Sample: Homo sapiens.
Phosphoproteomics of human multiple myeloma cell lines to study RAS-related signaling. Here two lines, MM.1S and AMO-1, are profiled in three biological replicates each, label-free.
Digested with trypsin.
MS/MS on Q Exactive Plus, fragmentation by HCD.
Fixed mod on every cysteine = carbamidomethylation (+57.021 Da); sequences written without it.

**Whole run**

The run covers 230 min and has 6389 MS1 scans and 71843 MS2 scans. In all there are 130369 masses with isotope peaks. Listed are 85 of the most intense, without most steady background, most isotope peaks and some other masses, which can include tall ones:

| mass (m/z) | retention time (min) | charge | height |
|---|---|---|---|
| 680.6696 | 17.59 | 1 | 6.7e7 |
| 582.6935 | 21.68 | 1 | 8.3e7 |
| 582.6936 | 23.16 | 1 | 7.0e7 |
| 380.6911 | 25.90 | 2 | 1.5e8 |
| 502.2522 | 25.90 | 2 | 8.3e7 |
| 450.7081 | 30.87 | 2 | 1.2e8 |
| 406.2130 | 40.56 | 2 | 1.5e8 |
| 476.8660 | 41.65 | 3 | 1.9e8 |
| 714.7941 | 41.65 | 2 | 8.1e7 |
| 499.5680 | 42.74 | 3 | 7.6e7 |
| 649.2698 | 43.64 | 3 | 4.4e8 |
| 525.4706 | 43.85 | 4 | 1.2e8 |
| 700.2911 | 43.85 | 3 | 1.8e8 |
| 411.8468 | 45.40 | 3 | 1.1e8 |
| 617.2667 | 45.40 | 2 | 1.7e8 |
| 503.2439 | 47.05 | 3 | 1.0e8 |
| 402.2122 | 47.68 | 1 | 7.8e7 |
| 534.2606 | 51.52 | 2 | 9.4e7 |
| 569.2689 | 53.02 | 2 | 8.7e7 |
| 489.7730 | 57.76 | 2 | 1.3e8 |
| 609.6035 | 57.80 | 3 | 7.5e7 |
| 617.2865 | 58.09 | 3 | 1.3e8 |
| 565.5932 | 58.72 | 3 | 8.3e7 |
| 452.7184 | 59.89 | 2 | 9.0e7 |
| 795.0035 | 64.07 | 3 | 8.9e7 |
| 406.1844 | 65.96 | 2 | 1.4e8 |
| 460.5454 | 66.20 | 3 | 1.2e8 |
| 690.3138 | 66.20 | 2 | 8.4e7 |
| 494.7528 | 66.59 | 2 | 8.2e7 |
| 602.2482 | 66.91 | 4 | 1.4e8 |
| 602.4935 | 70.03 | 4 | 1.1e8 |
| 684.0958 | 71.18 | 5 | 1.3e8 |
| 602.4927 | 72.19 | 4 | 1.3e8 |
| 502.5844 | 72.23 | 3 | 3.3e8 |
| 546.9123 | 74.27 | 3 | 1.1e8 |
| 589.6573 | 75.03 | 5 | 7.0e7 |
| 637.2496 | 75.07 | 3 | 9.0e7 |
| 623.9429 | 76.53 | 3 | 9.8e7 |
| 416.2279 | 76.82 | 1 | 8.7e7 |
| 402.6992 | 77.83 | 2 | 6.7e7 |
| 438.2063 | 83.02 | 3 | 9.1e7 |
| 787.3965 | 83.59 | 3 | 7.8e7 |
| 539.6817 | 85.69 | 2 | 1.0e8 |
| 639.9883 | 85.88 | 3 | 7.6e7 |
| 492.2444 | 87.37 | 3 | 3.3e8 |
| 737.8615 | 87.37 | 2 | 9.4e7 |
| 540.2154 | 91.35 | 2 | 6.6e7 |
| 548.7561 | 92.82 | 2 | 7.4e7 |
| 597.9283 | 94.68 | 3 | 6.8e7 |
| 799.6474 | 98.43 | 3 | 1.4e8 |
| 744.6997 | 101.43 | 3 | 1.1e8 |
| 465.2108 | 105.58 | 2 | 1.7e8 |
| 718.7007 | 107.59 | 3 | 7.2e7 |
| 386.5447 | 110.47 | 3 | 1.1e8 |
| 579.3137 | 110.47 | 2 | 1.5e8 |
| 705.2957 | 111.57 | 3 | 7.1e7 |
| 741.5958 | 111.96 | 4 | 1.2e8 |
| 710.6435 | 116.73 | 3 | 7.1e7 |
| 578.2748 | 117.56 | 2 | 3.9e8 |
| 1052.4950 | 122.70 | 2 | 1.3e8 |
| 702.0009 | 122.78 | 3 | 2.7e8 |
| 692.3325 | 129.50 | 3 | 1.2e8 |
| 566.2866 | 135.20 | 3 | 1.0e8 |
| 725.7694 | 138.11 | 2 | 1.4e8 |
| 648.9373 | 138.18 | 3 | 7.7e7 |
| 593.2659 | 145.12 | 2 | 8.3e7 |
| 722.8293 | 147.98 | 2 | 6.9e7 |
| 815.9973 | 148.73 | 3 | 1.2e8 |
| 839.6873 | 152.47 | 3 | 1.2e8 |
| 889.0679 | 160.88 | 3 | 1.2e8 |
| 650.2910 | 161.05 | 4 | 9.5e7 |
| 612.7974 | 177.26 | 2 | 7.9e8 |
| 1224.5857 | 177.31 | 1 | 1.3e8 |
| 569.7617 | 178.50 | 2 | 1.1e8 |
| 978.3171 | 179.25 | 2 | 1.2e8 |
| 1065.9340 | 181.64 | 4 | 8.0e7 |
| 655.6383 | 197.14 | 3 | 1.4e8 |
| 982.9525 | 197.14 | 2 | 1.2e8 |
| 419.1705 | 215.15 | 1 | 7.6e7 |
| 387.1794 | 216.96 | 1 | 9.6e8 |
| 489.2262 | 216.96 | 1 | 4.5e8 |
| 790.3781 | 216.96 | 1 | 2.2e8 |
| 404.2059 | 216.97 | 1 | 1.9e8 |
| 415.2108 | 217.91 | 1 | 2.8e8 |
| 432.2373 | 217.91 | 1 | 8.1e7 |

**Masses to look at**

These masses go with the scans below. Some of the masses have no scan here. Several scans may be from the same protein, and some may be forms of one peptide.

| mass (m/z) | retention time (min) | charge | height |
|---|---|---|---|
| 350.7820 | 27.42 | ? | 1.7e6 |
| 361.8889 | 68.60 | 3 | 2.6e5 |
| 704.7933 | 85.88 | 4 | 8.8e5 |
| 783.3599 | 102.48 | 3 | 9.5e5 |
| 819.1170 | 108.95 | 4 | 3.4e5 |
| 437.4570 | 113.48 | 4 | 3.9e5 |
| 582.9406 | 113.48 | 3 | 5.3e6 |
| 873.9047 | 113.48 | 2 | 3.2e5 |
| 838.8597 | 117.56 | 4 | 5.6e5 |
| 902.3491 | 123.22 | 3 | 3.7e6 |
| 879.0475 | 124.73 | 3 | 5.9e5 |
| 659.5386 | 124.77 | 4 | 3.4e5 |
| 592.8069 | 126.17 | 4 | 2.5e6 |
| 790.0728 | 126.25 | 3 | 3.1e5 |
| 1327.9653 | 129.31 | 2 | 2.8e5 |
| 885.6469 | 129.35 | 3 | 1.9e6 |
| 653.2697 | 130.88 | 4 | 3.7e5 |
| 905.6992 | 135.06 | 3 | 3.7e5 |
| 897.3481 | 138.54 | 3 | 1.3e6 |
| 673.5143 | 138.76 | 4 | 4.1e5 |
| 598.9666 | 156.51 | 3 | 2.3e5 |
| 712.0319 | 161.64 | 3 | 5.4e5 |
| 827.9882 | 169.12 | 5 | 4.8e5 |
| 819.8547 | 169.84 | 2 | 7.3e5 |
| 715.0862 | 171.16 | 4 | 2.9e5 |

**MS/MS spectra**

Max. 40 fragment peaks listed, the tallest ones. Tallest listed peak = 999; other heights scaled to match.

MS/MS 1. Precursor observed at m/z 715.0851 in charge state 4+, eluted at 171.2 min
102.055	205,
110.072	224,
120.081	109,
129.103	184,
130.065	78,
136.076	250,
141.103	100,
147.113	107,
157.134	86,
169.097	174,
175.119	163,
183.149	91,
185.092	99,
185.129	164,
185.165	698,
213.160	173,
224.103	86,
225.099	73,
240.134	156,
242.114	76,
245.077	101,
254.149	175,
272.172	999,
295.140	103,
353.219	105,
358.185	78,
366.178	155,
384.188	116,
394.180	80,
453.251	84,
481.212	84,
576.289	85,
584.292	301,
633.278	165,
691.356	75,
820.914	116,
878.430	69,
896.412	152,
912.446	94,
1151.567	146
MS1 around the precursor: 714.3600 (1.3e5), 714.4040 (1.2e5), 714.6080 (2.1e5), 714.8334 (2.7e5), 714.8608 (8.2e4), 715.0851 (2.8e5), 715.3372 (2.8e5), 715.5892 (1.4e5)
Potential peptides: no reliable match

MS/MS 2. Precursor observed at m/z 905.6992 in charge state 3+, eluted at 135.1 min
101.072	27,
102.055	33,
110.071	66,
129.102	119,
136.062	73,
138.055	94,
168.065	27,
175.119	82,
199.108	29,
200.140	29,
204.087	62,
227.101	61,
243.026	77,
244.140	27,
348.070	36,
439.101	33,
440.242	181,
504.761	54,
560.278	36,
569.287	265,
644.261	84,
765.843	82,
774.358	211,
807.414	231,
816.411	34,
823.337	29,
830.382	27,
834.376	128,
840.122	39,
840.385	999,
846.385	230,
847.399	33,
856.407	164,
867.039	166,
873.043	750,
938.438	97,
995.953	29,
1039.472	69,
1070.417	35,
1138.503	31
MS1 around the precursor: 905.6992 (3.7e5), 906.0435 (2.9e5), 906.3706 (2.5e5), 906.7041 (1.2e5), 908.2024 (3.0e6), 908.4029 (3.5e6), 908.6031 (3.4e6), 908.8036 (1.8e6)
Potential peptides:
1) SRS(+79.97)ESDLSQPES(+79.97)DEEGYALSGRR - 0.65
2) S(+79.97)RSESDLSQPES(+79.97)DEEGYALSGRR - 0.10
3) SRSES(+79.97)DLSQPES(+79.97)DEEGYALSGRR - 0.10
Protein: Probable E3 ubiquitin-protein ligase HERC1 (HERC1, Q15751)
Peak labels (first sequence):
175.119 y1
440.242 y8^2
504.761 y9^2
569.287 y10^2
823.337 y14^2
244.140 b2
1070.417 b9
560.278 y10-H2O^2
774.358 y14-H3PO4^2
938.438 y17-H3PO4^2
995.953 y18-H3PO4^2
1039.472 y19-H3PO4^2
644.261 b6-H3PO4
873.043 prec-H3PO4^3
101.072 Q immonium
102.055 E immonium

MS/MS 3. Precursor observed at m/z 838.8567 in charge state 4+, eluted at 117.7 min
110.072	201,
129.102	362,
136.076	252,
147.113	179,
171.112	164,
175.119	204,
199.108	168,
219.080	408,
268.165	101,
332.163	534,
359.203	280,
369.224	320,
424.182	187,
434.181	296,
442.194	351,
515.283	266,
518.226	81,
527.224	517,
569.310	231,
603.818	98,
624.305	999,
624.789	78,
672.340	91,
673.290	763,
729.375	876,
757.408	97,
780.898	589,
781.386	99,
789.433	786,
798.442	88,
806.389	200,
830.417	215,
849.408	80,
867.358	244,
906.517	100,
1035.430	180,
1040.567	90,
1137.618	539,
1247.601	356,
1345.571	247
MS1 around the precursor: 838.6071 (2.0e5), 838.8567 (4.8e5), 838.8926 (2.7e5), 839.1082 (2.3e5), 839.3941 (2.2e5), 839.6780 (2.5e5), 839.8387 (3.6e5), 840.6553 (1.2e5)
Potential peptides: not identified

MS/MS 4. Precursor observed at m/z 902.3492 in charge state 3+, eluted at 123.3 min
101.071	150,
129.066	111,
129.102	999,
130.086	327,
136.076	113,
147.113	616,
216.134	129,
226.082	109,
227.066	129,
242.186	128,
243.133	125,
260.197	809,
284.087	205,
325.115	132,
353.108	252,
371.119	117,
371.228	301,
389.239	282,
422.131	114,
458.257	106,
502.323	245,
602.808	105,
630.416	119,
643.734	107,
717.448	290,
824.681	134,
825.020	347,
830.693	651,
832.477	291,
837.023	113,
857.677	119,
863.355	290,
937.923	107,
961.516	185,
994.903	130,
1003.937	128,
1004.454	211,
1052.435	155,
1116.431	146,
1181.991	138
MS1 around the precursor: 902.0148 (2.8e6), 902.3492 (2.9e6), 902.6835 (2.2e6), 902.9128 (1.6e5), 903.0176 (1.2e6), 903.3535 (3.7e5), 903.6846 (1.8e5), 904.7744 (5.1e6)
Potential peptides: no reliable match

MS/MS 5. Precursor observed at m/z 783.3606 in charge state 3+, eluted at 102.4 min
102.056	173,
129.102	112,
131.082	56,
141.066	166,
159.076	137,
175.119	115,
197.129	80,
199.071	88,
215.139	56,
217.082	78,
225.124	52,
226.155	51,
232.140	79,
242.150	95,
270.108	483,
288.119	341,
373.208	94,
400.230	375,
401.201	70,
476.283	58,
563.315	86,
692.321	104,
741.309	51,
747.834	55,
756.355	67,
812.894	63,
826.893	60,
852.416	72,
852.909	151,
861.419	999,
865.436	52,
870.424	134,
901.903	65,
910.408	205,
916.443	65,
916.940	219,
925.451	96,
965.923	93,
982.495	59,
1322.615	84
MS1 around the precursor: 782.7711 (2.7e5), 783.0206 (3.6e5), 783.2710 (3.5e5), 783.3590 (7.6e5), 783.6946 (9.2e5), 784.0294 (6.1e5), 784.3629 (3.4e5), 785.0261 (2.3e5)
Potential peptides:
1) ASEIQPLQGTNENRENS(+79.97)PAGR - 0.95
Protein: Major facilitator superfamily domain-containing protein 6 (MFSD6, Q6ZSS7)
Peak labels:
175.119 y1
232.140 y2
400.230 y4
741.309 y13^2
910.408 y16^2
159.076 b2
288.119 b3
401.201 b4
692.321 y13-H3PO4^2
756.355 y14-H3PO4^2
812.894 y15-H3PO4^2
861.419 y16-H3PO4^2
925.451 y17-H3PO4^2
141.066 b2-H2O
270.108 b3-H2O
965.923 b17-H2O^2
131.082 a2
373.208 a4
199.071 internal-SE-H2O
217.082 internal-SE
242.150 internal-IQ
102.056 E immonium

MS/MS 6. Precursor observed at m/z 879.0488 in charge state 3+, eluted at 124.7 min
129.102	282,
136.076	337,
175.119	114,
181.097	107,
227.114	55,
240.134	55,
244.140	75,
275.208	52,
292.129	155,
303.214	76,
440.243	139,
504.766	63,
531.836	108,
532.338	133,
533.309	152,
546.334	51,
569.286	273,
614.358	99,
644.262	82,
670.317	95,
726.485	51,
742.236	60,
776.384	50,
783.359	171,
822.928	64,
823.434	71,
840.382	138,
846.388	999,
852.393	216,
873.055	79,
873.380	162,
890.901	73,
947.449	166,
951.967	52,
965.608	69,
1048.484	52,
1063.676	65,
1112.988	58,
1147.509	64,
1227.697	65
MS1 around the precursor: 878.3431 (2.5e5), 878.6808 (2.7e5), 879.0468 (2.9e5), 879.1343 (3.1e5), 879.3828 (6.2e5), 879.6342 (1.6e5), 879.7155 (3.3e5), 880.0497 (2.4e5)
Potential peptides:
1) SRS(+79.97)ESDLSQPESDEEGYALSGRR - 0.90
2) SRSES(+79.97)DLSQPESDEEGYALSGRR - 0.10
Protein: Probable E3 ubiquitin-protein ligase HERC1 (HERC1, Q15751)
Peak labels (first sequence):
175.119 y1
440.243 y8^2
504.766 y9^2
569.286 y10^2
670.317 y12^2
783.359 y14^2
890.901 y16^2
947.449 y17^2
1048.484 y19^2
1112.988 y20^2
244.140 b2
742.236 b6
1147.509 y21-H3PO4^2
227.114 b2-NH3
644.262 b6-H3PO4
846.388 prec-H3PO4^3
873.055 prec-H2O^3
873.380 prec-NH3^3
292.129 internal-GYA
136.076 Y immonium

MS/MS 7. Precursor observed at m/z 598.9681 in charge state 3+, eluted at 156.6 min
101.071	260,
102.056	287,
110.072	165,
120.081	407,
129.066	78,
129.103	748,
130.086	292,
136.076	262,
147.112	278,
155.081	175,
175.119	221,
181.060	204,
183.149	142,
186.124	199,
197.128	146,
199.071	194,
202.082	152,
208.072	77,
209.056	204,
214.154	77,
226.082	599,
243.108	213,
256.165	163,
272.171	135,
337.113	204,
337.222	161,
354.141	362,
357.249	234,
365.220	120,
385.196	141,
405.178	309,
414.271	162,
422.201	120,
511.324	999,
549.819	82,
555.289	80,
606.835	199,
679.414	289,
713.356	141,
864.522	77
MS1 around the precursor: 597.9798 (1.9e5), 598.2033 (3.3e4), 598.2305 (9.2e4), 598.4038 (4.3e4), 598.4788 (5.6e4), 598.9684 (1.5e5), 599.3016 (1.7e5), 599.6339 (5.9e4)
Potential peptides:
1) ENQINSFGKS(+79.97)VPGPLK - 0.98
Protein: Serine/threonine-protein kinase 4 (STK4, Q13043)
Peak labels:
147.112 y1
357.249 y3
414.271 y4
511.324 y5
256.165 y5^2
555.289 y10^2
129.103 y1-H2O
130.086 y1-NH3
679.414 y7-H3PO4
864.522 y9-H3PO4
549.819 y11-H3PO4^2
606.835 y12-H3PO4^2
226.082 b2-H2O
354.141 b3-H2O
102.056 a1
155.081 internal-PG
186.124 internal-GK
197.128 internal-VP
202.082 internal-NS
243.108 internal-NQ
365.220 internal-PGPL
101.071 Q immonium
120.081 F immonium

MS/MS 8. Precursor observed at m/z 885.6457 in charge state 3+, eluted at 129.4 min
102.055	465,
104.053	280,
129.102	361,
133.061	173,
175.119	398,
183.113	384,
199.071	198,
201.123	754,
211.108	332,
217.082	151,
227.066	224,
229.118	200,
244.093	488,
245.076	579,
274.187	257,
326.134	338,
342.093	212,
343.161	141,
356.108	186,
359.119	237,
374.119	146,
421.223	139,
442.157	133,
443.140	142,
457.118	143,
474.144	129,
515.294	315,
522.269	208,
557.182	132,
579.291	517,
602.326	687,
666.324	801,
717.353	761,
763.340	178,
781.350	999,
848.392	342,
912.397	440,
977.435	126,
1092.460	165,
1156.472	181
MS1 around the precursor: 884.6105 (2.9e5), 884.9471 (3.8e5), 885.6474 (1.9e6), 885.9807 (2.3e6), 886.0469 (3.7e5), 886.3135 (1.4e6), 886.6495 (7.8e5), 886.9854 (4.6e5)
Potential peptides:
1) EVDQDDEENS(+79.97)EEDEMDSGTM(+15.99)VR - 0.90
Protein: Serine/threonine-protein kinase 4 (STK4, Q13043)
Peak labels:
175.119 y1
274.187 y2
421.223 y3
522.269 y4
579.291 y5
666.324 y6
781.350 y7
912.397 y8
229.118 b2
515.294 y5-CH4SO
602.326 y6-CH4SO
717.353 y7-CH4SO
763.340 y7-H2O
848.392 y8-CH4SO
977.435 y9-CH4SO
1092.460 y10-CH4SO
211.108 b2-H2O
326.134 b3-H2O
102.055 a1
201.123 a2
217.082 internal-DE-CO
227.066 internal-DE-H2O
244.093 internal-DQ
245.076 internal-DE
343.161 internal-VDQ
356.108 internal-DEE-H2O
359.119 internal-DQD
374.119 internal-DEE
474.144 internal-DQDD
104.053 M immonium

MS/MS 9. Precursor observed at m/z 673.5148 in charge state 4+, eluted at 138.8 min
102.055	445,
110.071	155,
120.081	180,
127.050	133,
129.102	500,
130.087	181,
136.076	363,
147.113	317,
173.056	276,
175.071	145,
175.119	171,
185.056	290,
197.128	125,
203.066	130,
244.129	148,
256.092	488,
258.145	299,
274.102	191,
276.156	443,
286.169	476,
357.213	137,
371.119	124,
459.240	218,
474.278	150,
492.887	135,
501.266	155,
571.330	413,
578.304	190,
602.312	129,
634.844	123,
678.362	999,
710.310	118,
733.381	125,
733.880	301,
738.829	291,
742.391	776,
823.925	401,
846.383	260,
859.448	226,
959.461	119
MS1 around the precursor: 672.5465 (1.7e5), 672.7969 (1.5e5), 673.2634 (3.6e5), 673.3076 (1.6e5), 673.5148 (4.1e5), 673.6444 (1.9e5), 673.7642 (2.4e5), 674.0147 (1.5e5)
Potential peptides:
1) KDLGSTEDGDGT(+79.97)DDFLT(+79.97)DKEDEK at M+1 - 0.65
2) KDLGST(+79.97)EDGDGTDDFLT(+79.97)DKEDEK at M+1 - 0.20
Protein: Surfeit locus protein 2 (SURF2, Q15527)
Peak labels (first sequence):
147.113 y1
276.156 y2
244.129 b2
357.213 b3
501.266 b5
602.312 b6
846.383 b8
129.102 y1-H2O
130.087 y1-NH3
258.145 y2-H2O
959.461 y8-H3PO4
102.055 E immonium
120.081 F immonium

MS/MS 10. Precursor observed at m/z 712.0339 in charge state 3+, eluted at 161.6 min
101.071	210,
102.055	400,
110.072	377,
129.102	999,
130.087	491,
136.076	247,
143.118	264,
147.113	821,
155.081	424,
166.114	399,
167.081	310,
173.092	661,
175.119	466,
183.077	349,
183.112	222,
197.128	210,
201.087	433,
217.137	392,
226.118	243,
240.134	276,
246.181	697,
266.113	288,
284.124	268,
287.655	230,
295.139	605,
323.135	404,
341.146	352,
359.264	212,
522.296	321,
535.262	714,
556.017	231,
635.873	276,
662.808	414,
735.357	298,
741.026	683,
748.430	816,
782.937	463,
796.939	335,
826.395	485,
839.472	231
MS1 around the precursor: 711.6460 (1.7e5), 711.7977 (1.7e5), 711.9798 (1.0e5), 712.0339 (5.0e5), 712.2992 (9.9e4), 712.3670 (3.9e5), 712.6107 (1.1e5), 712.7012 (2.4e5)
Potential peptides:
1) EATGLS(+79.97)PQAAQEKDGIVIVK - 0.90
Protein: Zinc finger protein with KRAB and SCAN domains 1 (ZKSCAN1, P17029)
Peak labels:
147.113 y1
246.181 y2
359.264 y3
635.873 y12^2
748.430 y14^2
201.087 b2
129.102 y1-H2O
130.087 y1-NH3
782.937 y15-H3PO4^2
839.472 y16-H3PO4^2
183.077 b2-H2O
284.124 b3-H2O
341.146 b4-H2O
102.055 a1
173.092 a2
101.071 Q immonium

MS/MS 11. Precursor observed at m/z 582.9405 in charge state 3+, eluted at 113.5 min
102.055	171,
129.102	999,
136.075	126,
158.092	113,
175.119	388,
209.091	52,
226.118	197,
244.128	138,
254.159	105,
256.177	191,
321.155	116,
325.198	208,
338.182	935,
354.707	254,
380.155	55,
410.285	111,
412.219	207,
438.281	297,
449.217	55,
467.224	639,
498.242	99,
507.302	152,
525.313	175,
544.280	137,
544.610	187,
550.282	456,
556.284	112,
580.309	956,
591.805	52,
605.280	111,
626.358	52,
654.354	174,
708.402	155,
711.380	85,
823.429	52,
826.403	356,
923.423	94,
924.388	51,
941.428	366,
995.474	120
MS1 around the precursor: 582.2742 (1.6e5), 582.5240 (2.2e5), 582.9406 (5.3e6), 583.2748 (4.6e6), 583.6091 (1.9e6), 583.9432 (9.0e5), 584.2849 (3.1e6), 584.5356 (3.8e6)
Potential peptides:
1) RVS(+79.97)ISEGDDKIEYR - 0.95
Protein: rRNA 2'-O-methyltransferase fibrillarin (FBL, P22087)
Peak labels:
175.119 y1
338.182 y2
467.224 y3
580.309 y4
708.402 y5
354.707 y5^2
823.429 y6
412.219 y6^2
995.474 y8
498.242 y8^2
256.177 b2
924.388 b8
158.092 y1-NH3
321.155 y2-NH3
449.217 y3-H2O
325.198 b3-H3PO4
438.281 b4-H3PO4
525.313 b5-H3PO4
605.280 b5-H2O
654.354 b6-H3PO4
711.380 b7-H3PO4
826.403 b8-H3PO4
941.428 b9-H3PO4
591.805 b11-H3PO4^2
550.282 prec-H3PO4^3
244.128 internal-DK
380.155 internal-VS(+79.97)I
102.055 E immonium
136.075 Y immonium

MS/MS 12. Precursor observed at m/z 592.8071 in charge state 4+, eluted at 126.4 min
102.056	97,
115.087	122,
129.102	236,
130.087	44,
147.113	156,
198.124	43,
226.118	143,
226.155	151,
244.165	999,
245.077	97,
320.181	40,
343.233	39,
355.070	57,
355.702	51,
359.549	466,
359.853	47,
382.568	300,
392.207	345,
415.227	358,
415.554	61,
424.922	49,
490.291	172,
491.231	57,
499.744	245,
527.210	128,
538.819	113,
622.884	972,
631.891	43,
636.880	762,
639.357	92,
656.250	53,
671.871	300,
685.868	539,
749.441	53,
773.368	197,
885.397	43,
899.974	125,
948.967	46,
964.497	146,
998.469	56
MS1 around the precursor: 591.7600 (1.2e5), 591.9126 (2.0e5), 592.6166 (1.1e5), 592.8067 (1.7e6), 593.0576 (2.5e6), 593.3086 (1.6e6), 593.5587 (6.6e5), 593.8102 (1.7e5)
Potential peptides:
1) LRKGS(+79.97)DALRPPVPQGEDEVPK - 0.99
Protein: EH domain-binding protein 1-like protein 1 (EHBP1L1, Q8N3D4)
Peak labels:
147.113 y1
244.165 y2
343.233 y3
773.368 y7
998.469 y9
499.744 y9^2
359.853 b9^3
392.207 b10^3
685.868 b12^2
948.967 b17^2
129.102 y1-H2O
130.087 y1-NH3
226.155 y2-H2O
491.231 y9-NH3^2
639.357 b6-H3PO4
320.181 b6-H3PO4^2
355.702 b7-H3PO4^2
490.291 b9-H3PO4^2
538.819 b10-H3PO4^2
636.880 b12-H3PO4^2
749.441 b14-H3PO4^2
899.974 b17-H3PO4^2
964.497 b18-H3PO4^2
198.124 internal-PQ-CO
226.118 internal-PQ
245.077 internal-ED
527.210 internal-PQGED
656.250 internal-PQGEDE
102.056 E immonium

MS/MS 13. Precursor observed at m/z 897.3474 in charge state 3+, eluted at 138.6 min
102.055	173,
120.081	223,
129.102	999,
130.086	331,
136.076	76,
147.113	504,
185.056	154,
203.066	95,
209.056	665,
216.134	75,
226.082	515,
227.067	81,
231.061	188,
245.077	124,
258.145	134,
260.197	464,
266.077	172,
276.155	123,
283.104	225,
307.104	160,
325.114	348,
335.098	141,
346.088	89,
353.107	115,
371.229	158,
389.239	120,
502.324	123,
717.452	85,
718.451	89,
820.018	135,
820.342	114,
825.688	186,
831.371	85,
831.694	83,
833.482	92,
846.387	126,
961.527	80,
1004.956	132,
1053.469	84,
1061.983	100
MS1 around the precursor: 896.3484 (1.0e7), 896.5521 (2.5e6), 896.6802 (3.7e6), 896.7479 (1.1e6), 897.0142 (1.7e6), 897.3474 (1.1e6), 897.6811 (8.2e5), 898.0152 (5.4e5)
Potential peptides:
1) KDLGS(+79.97)TEDGDGTDDFLT(+79.97)DKEDEK - 0.25
2) KDLGSTEDGDGT(+79.97)DDFLT(+79.97)DKEDEK - 0.15
3) KDLGST(+79.97)EDGDGTDDFLT(+79.97)DKEDEK - 0.15
Protein: Surfeit locus protein 2 (SURF2, Q15527), if the peptide is right
Peak labels (first sequence):
147.113 y1
276.155 y2
129.102 y1-H2O
130.086 y1-NH3
258.145 y2-H2O
846.387 y7-H3PO4
216.134 a2
102.055 E immonium
120.081 F immonium

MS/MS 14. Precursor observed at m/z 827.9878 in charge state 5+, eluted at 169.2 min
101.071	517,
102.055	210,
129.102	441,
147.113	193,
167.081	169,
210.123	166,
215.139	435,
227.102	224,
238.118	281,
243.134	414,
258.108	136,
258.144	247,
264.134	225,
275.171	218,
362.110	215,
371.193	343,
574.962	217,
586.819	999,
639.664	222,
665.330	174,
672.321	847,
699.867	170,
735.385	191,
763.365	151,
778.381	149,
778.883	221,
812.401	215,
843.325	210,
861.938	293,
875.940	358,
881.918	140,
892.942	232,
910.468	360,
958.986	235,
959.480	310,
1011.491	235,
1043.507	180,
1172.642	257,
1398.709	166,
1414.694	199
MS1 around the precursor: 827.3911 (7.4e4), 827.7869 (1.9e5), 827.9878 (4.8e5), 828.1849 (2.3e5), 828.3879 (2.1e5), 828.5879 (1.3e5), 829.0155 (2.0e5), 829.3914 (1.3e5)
Potential peptides:
1) LEQPEEDKYSKPTAPAPS(+79.97)APPS(+79.97)PSAPEPPKADLFEQK at M+2 - 0.30
2) LEQPEEDKYS(+79.97)KPTAPAPSAPPS(+79.97)PSAPEPPKADLFEQK at M+2 - 0.25
3) LEQPEEDKYSKPT(+79.97)APAPSAPPS(+79.97)PSAPEPPKADLFEQK at M+2 - 0.15
4) LEQPEEDKYSKPTAPAPS(+79.97)APPSPS(+79.97)APEPPKADLFEQK at M+2 - 0.10
Protein: Protein AF-17 (MLLT6, P55198), if the peptide is right
Peak labels (first sequence):
147.113 y1
275.171 y2
586.819 y10^2
699.867 y12^2
735.385 y13^2
672.321 y18^3
1043.507 y19^2
243.134 b2
371.193 b3
892.942 b16^2
129.102 y1-H2O
258.144 y2-NH3
861.938 y16-H3PO4^2
910.468 y17-H3PO4^2
958.986 y18-H3PO4^2
1011.491 b19-H3PO4^2
215.139 a2
227.102 internal-PE
258.108 internal-EQ
362.110 internal-PPS(+79.97)
101.071 Q immonium
102.055 E immonium
959.480 y18-H3PO4^2 iso1

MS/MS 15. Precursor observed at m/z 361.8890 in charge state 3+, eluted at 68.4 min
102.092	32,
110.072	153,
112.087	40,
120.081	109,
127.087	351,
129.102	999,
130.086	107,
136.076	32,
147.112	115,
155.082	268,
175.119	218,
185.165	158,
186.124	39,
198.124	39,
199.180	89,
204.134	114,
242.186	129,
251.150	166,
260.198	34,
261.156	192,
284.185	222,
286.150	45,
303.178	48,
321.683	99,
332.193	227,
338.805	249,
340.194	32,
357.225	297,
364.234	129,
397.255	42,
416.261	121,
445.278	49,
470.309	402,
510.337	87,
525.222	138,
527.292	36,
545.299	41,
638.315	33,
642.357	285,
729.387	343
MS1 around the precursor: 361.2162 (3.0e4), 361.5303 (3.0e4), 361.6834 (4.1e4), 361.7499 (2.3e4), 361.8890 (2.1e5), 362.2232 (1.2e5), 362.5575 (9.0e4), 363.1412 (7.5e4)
Potential peptides:
1) ILKSPEIQR - 0.99
Protein: Large ribosomal subunit protein uL4 (RPL4, P36578)
Peak labels:
175.119 y1
303.178 y2
416.261 y3
545.299 y4
642.357 y5
321.683 y5^2
729.387 y6
286.150 y2-NH3
527.292 y4-H2O
199.180 a2
112.087 R-NH3 immonium

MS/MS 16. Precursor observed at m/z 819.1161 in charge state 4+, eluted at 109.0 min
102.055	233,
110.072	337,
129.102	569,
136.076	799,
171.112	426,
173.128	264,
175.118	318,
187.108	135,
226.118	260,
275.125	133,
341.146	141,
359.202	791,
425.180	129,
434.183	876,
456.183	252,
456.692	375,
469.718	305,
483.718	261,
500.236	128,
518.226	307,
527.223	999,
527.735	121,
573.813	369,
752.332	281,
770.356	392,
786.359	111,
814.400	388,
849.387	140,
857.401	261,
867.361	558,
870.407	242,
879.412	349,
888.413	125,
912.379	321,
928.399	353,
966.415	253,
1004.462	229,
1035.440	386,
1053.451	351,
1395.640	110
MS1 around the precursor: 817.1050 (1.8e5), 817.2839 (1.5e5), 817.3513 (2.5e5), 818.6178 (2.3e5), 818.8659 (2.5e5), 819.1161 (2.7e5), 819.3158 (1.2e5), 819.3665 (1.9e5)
Potential peptides:
1) SGSSHAPQDVSLSYPQHHVGNSSPTSTS(+79.97)PSR at M+2 - 0.55
2) SGSSHAPQDVSLSYPQHHVGNSSPTS(+79.97)TSPSR at M+2 - 0.20
3) SGSSHAPQDVSLSYPQHHVGNSSPTST(+79.97)SPSR at M+2 - 0.05
4) SGSSHAPQDVSLSYPQHHVGNSSPT(+79.97)STSPSR at M+2 - 0.05
Protein: RNA-binding protein 7 (RBM7, Q9Y580)
Peak labels (first sequence):
175.118 y1
359.202 y3
912.379 y8
456.692 y8^2
928.399 y17^2
456.183 b5
527.223 b6
752.332 b8
867.361 b9
434.183 b9^2
966.415 b10
483.718 b10^2
1053.451 b11
814.400 y8-H3PO4
1395.640 y14-H3PO4
879.412 y17-H3PO4^2
1004.462 y19-H3PO4^2
425.180 b9-H2O^2
1035.440 b11-H2O
518.226 b11-H2O^2
187.108 internal-VS
226.118 internal-PQ
275.125 internal-HH
341.146 internal-PQD
500.236 internal-PQHH
110.072 H immonium
136.076 Y immonium

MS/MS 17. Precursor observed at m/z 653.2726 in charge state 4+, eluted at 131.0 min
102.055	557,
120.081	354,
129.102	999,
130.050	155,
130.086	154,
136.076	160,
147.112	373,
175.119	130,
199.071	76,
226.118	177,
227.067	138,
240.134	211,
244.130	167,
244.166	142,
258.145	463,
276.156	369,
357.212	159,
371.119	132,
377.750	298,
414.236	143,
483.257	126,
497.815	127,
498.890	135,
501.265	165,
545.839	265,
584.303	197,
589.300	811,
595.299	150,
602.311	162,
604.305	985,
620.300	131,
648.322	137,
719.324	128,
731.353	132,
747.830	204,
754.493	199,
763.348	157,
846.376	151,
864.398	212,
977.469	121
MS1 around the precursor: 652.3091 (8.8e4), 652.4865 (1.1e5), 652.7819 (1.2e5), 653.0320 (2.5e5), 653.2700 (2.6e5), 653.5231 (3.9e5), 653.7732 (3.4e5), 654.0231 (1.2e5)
Potential peptides:
1) KDLGSTEDGDGT(+79.97)DDFLTDKEDEK - 0.99
Protein: Surfeit locus protein 2 (SURF2, Q15527)
Peak labels:
147.112 y1
276.156 y2
648.322 y5
763.348 y6
864.398 y7
977.469 y8
620.300 y10^2
244.130 b2
357.212 b3
414.236 b4
501.265 b5
602.311 b6
731.353 b7
846.376 b8
129.102 y1-H2O
130.086 y1-NH3
258.145 y2-H2O
719.324 y12-H3PO4^2
747.830 y13-H3PO4^2
226.118 b2-H2O
483.257 b5-H2O
584.303 b6-H2O
102.055 E immonium
120.081 F immonium

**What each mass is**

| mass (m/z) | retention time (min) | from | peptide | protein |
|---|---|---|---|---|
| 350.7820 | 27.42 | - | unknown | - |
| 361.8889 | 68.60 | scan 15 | ILKSPEIQR | RPL4 |
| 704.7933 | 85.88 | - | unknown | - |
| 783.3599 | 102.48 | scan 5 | ASEIQPLQGTNENRENS(+79.97)PAGR | MFSD6 |
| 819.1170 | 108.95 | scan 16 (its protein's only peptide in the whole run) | SGSSHAPQDVSLSYPQHHVGNSSPTSTS(+79.97)PSR at M+2 (site uncertain) | RBM7 (rests on one peptide) |
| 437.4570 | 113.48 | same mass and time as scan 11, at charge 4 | RVS(+79.97)ISEGDDKIEYR | FBL |
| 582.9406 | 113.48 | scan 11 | RVS(+79.97)ISEGDDKIEYR | FBL |
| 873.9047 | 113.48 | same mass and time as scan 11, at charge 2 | RVS(+79.97)ISEGDDKIEYR | FBL |
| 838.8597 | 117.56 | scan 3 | unknown | - |
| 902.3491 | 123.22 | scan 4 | unknown | - |
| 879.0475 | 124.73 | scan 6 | SRS(+79.97)ESDLSQPESDEEGYALSGRR (site uncertain) | HERC1 |
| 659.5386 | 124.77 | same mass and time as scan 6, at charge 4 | SRS(+79.97)ESDLSQPESDEEGYALSGRR (site uncertain) | HERC1 |
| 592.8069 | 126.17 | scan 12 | LRKGS(+79.97)DALRPPVPQGEDEVPK | EHBP1L1 |
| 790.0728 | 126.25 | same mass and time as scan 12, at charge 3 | LRKGS(+79.97)DALRPPVPQGEDEVPK | EHBP1L1 |
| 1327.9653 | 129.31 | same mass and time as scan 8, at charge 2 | EVDQDDEENS(+79.97)EEDEMDSGTM(+15.99)VR | STK4 |
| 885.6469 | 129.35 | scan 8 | EVDQDDEENS(+79.97)EEDEMDSGTM(+15.99)VR | STK4 |
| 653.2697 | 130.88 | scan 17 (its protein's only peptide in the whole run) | KDLGSTEDGDGT(+79.97)DDFLTDKEDEK | SURF2 (rests on one peptide) |
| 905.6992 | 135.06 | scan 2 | SRS(+79.97)ESDLSQPES(+79.97)DEEGYALSGRR (site uncertain) | HERC1 |
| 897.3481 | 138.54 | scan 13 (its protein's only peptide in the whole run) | KDLGS(+79.97)TEDGDGTDDFLT(+79.97)DKEDEK (only a guess) | SURF2, if the peptide is right (rests on one peptide) |
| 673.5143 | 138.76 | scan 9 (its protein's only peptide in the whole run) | KDLGSTEDGDGT(+79.97)DDFLT(+79.97)DKEDEK at M+1 (site uncertain) | SURF2 (rests on one peptide) |
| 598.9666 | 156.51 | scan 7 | ENQINSFGKS(+79.97)VPGPLK | STK4 |
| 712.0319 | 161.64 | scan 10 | EATGLS(+79.97)PQAAQEKDGIVIVK | ZKSCAN1 |
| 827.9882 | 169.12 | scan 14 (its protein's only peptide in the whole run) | LEQPEEDKYSKPTAPAPS(+79.97)APPS(+79.97)PSAPEPPKADLFEQK at M+2 (only a guess) | MLLT6, if the peptide is right (rests on one peptide) |
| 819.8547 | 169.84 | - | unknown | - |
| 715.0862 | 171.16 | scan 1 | unknown | - |

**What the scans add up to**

- Scans 7 and 8: 2 peptides of Serine/threonine-protein kinase 4 (STK4, Q13043). These scans cover residues 311-332 and 405-420 of its 487 residues.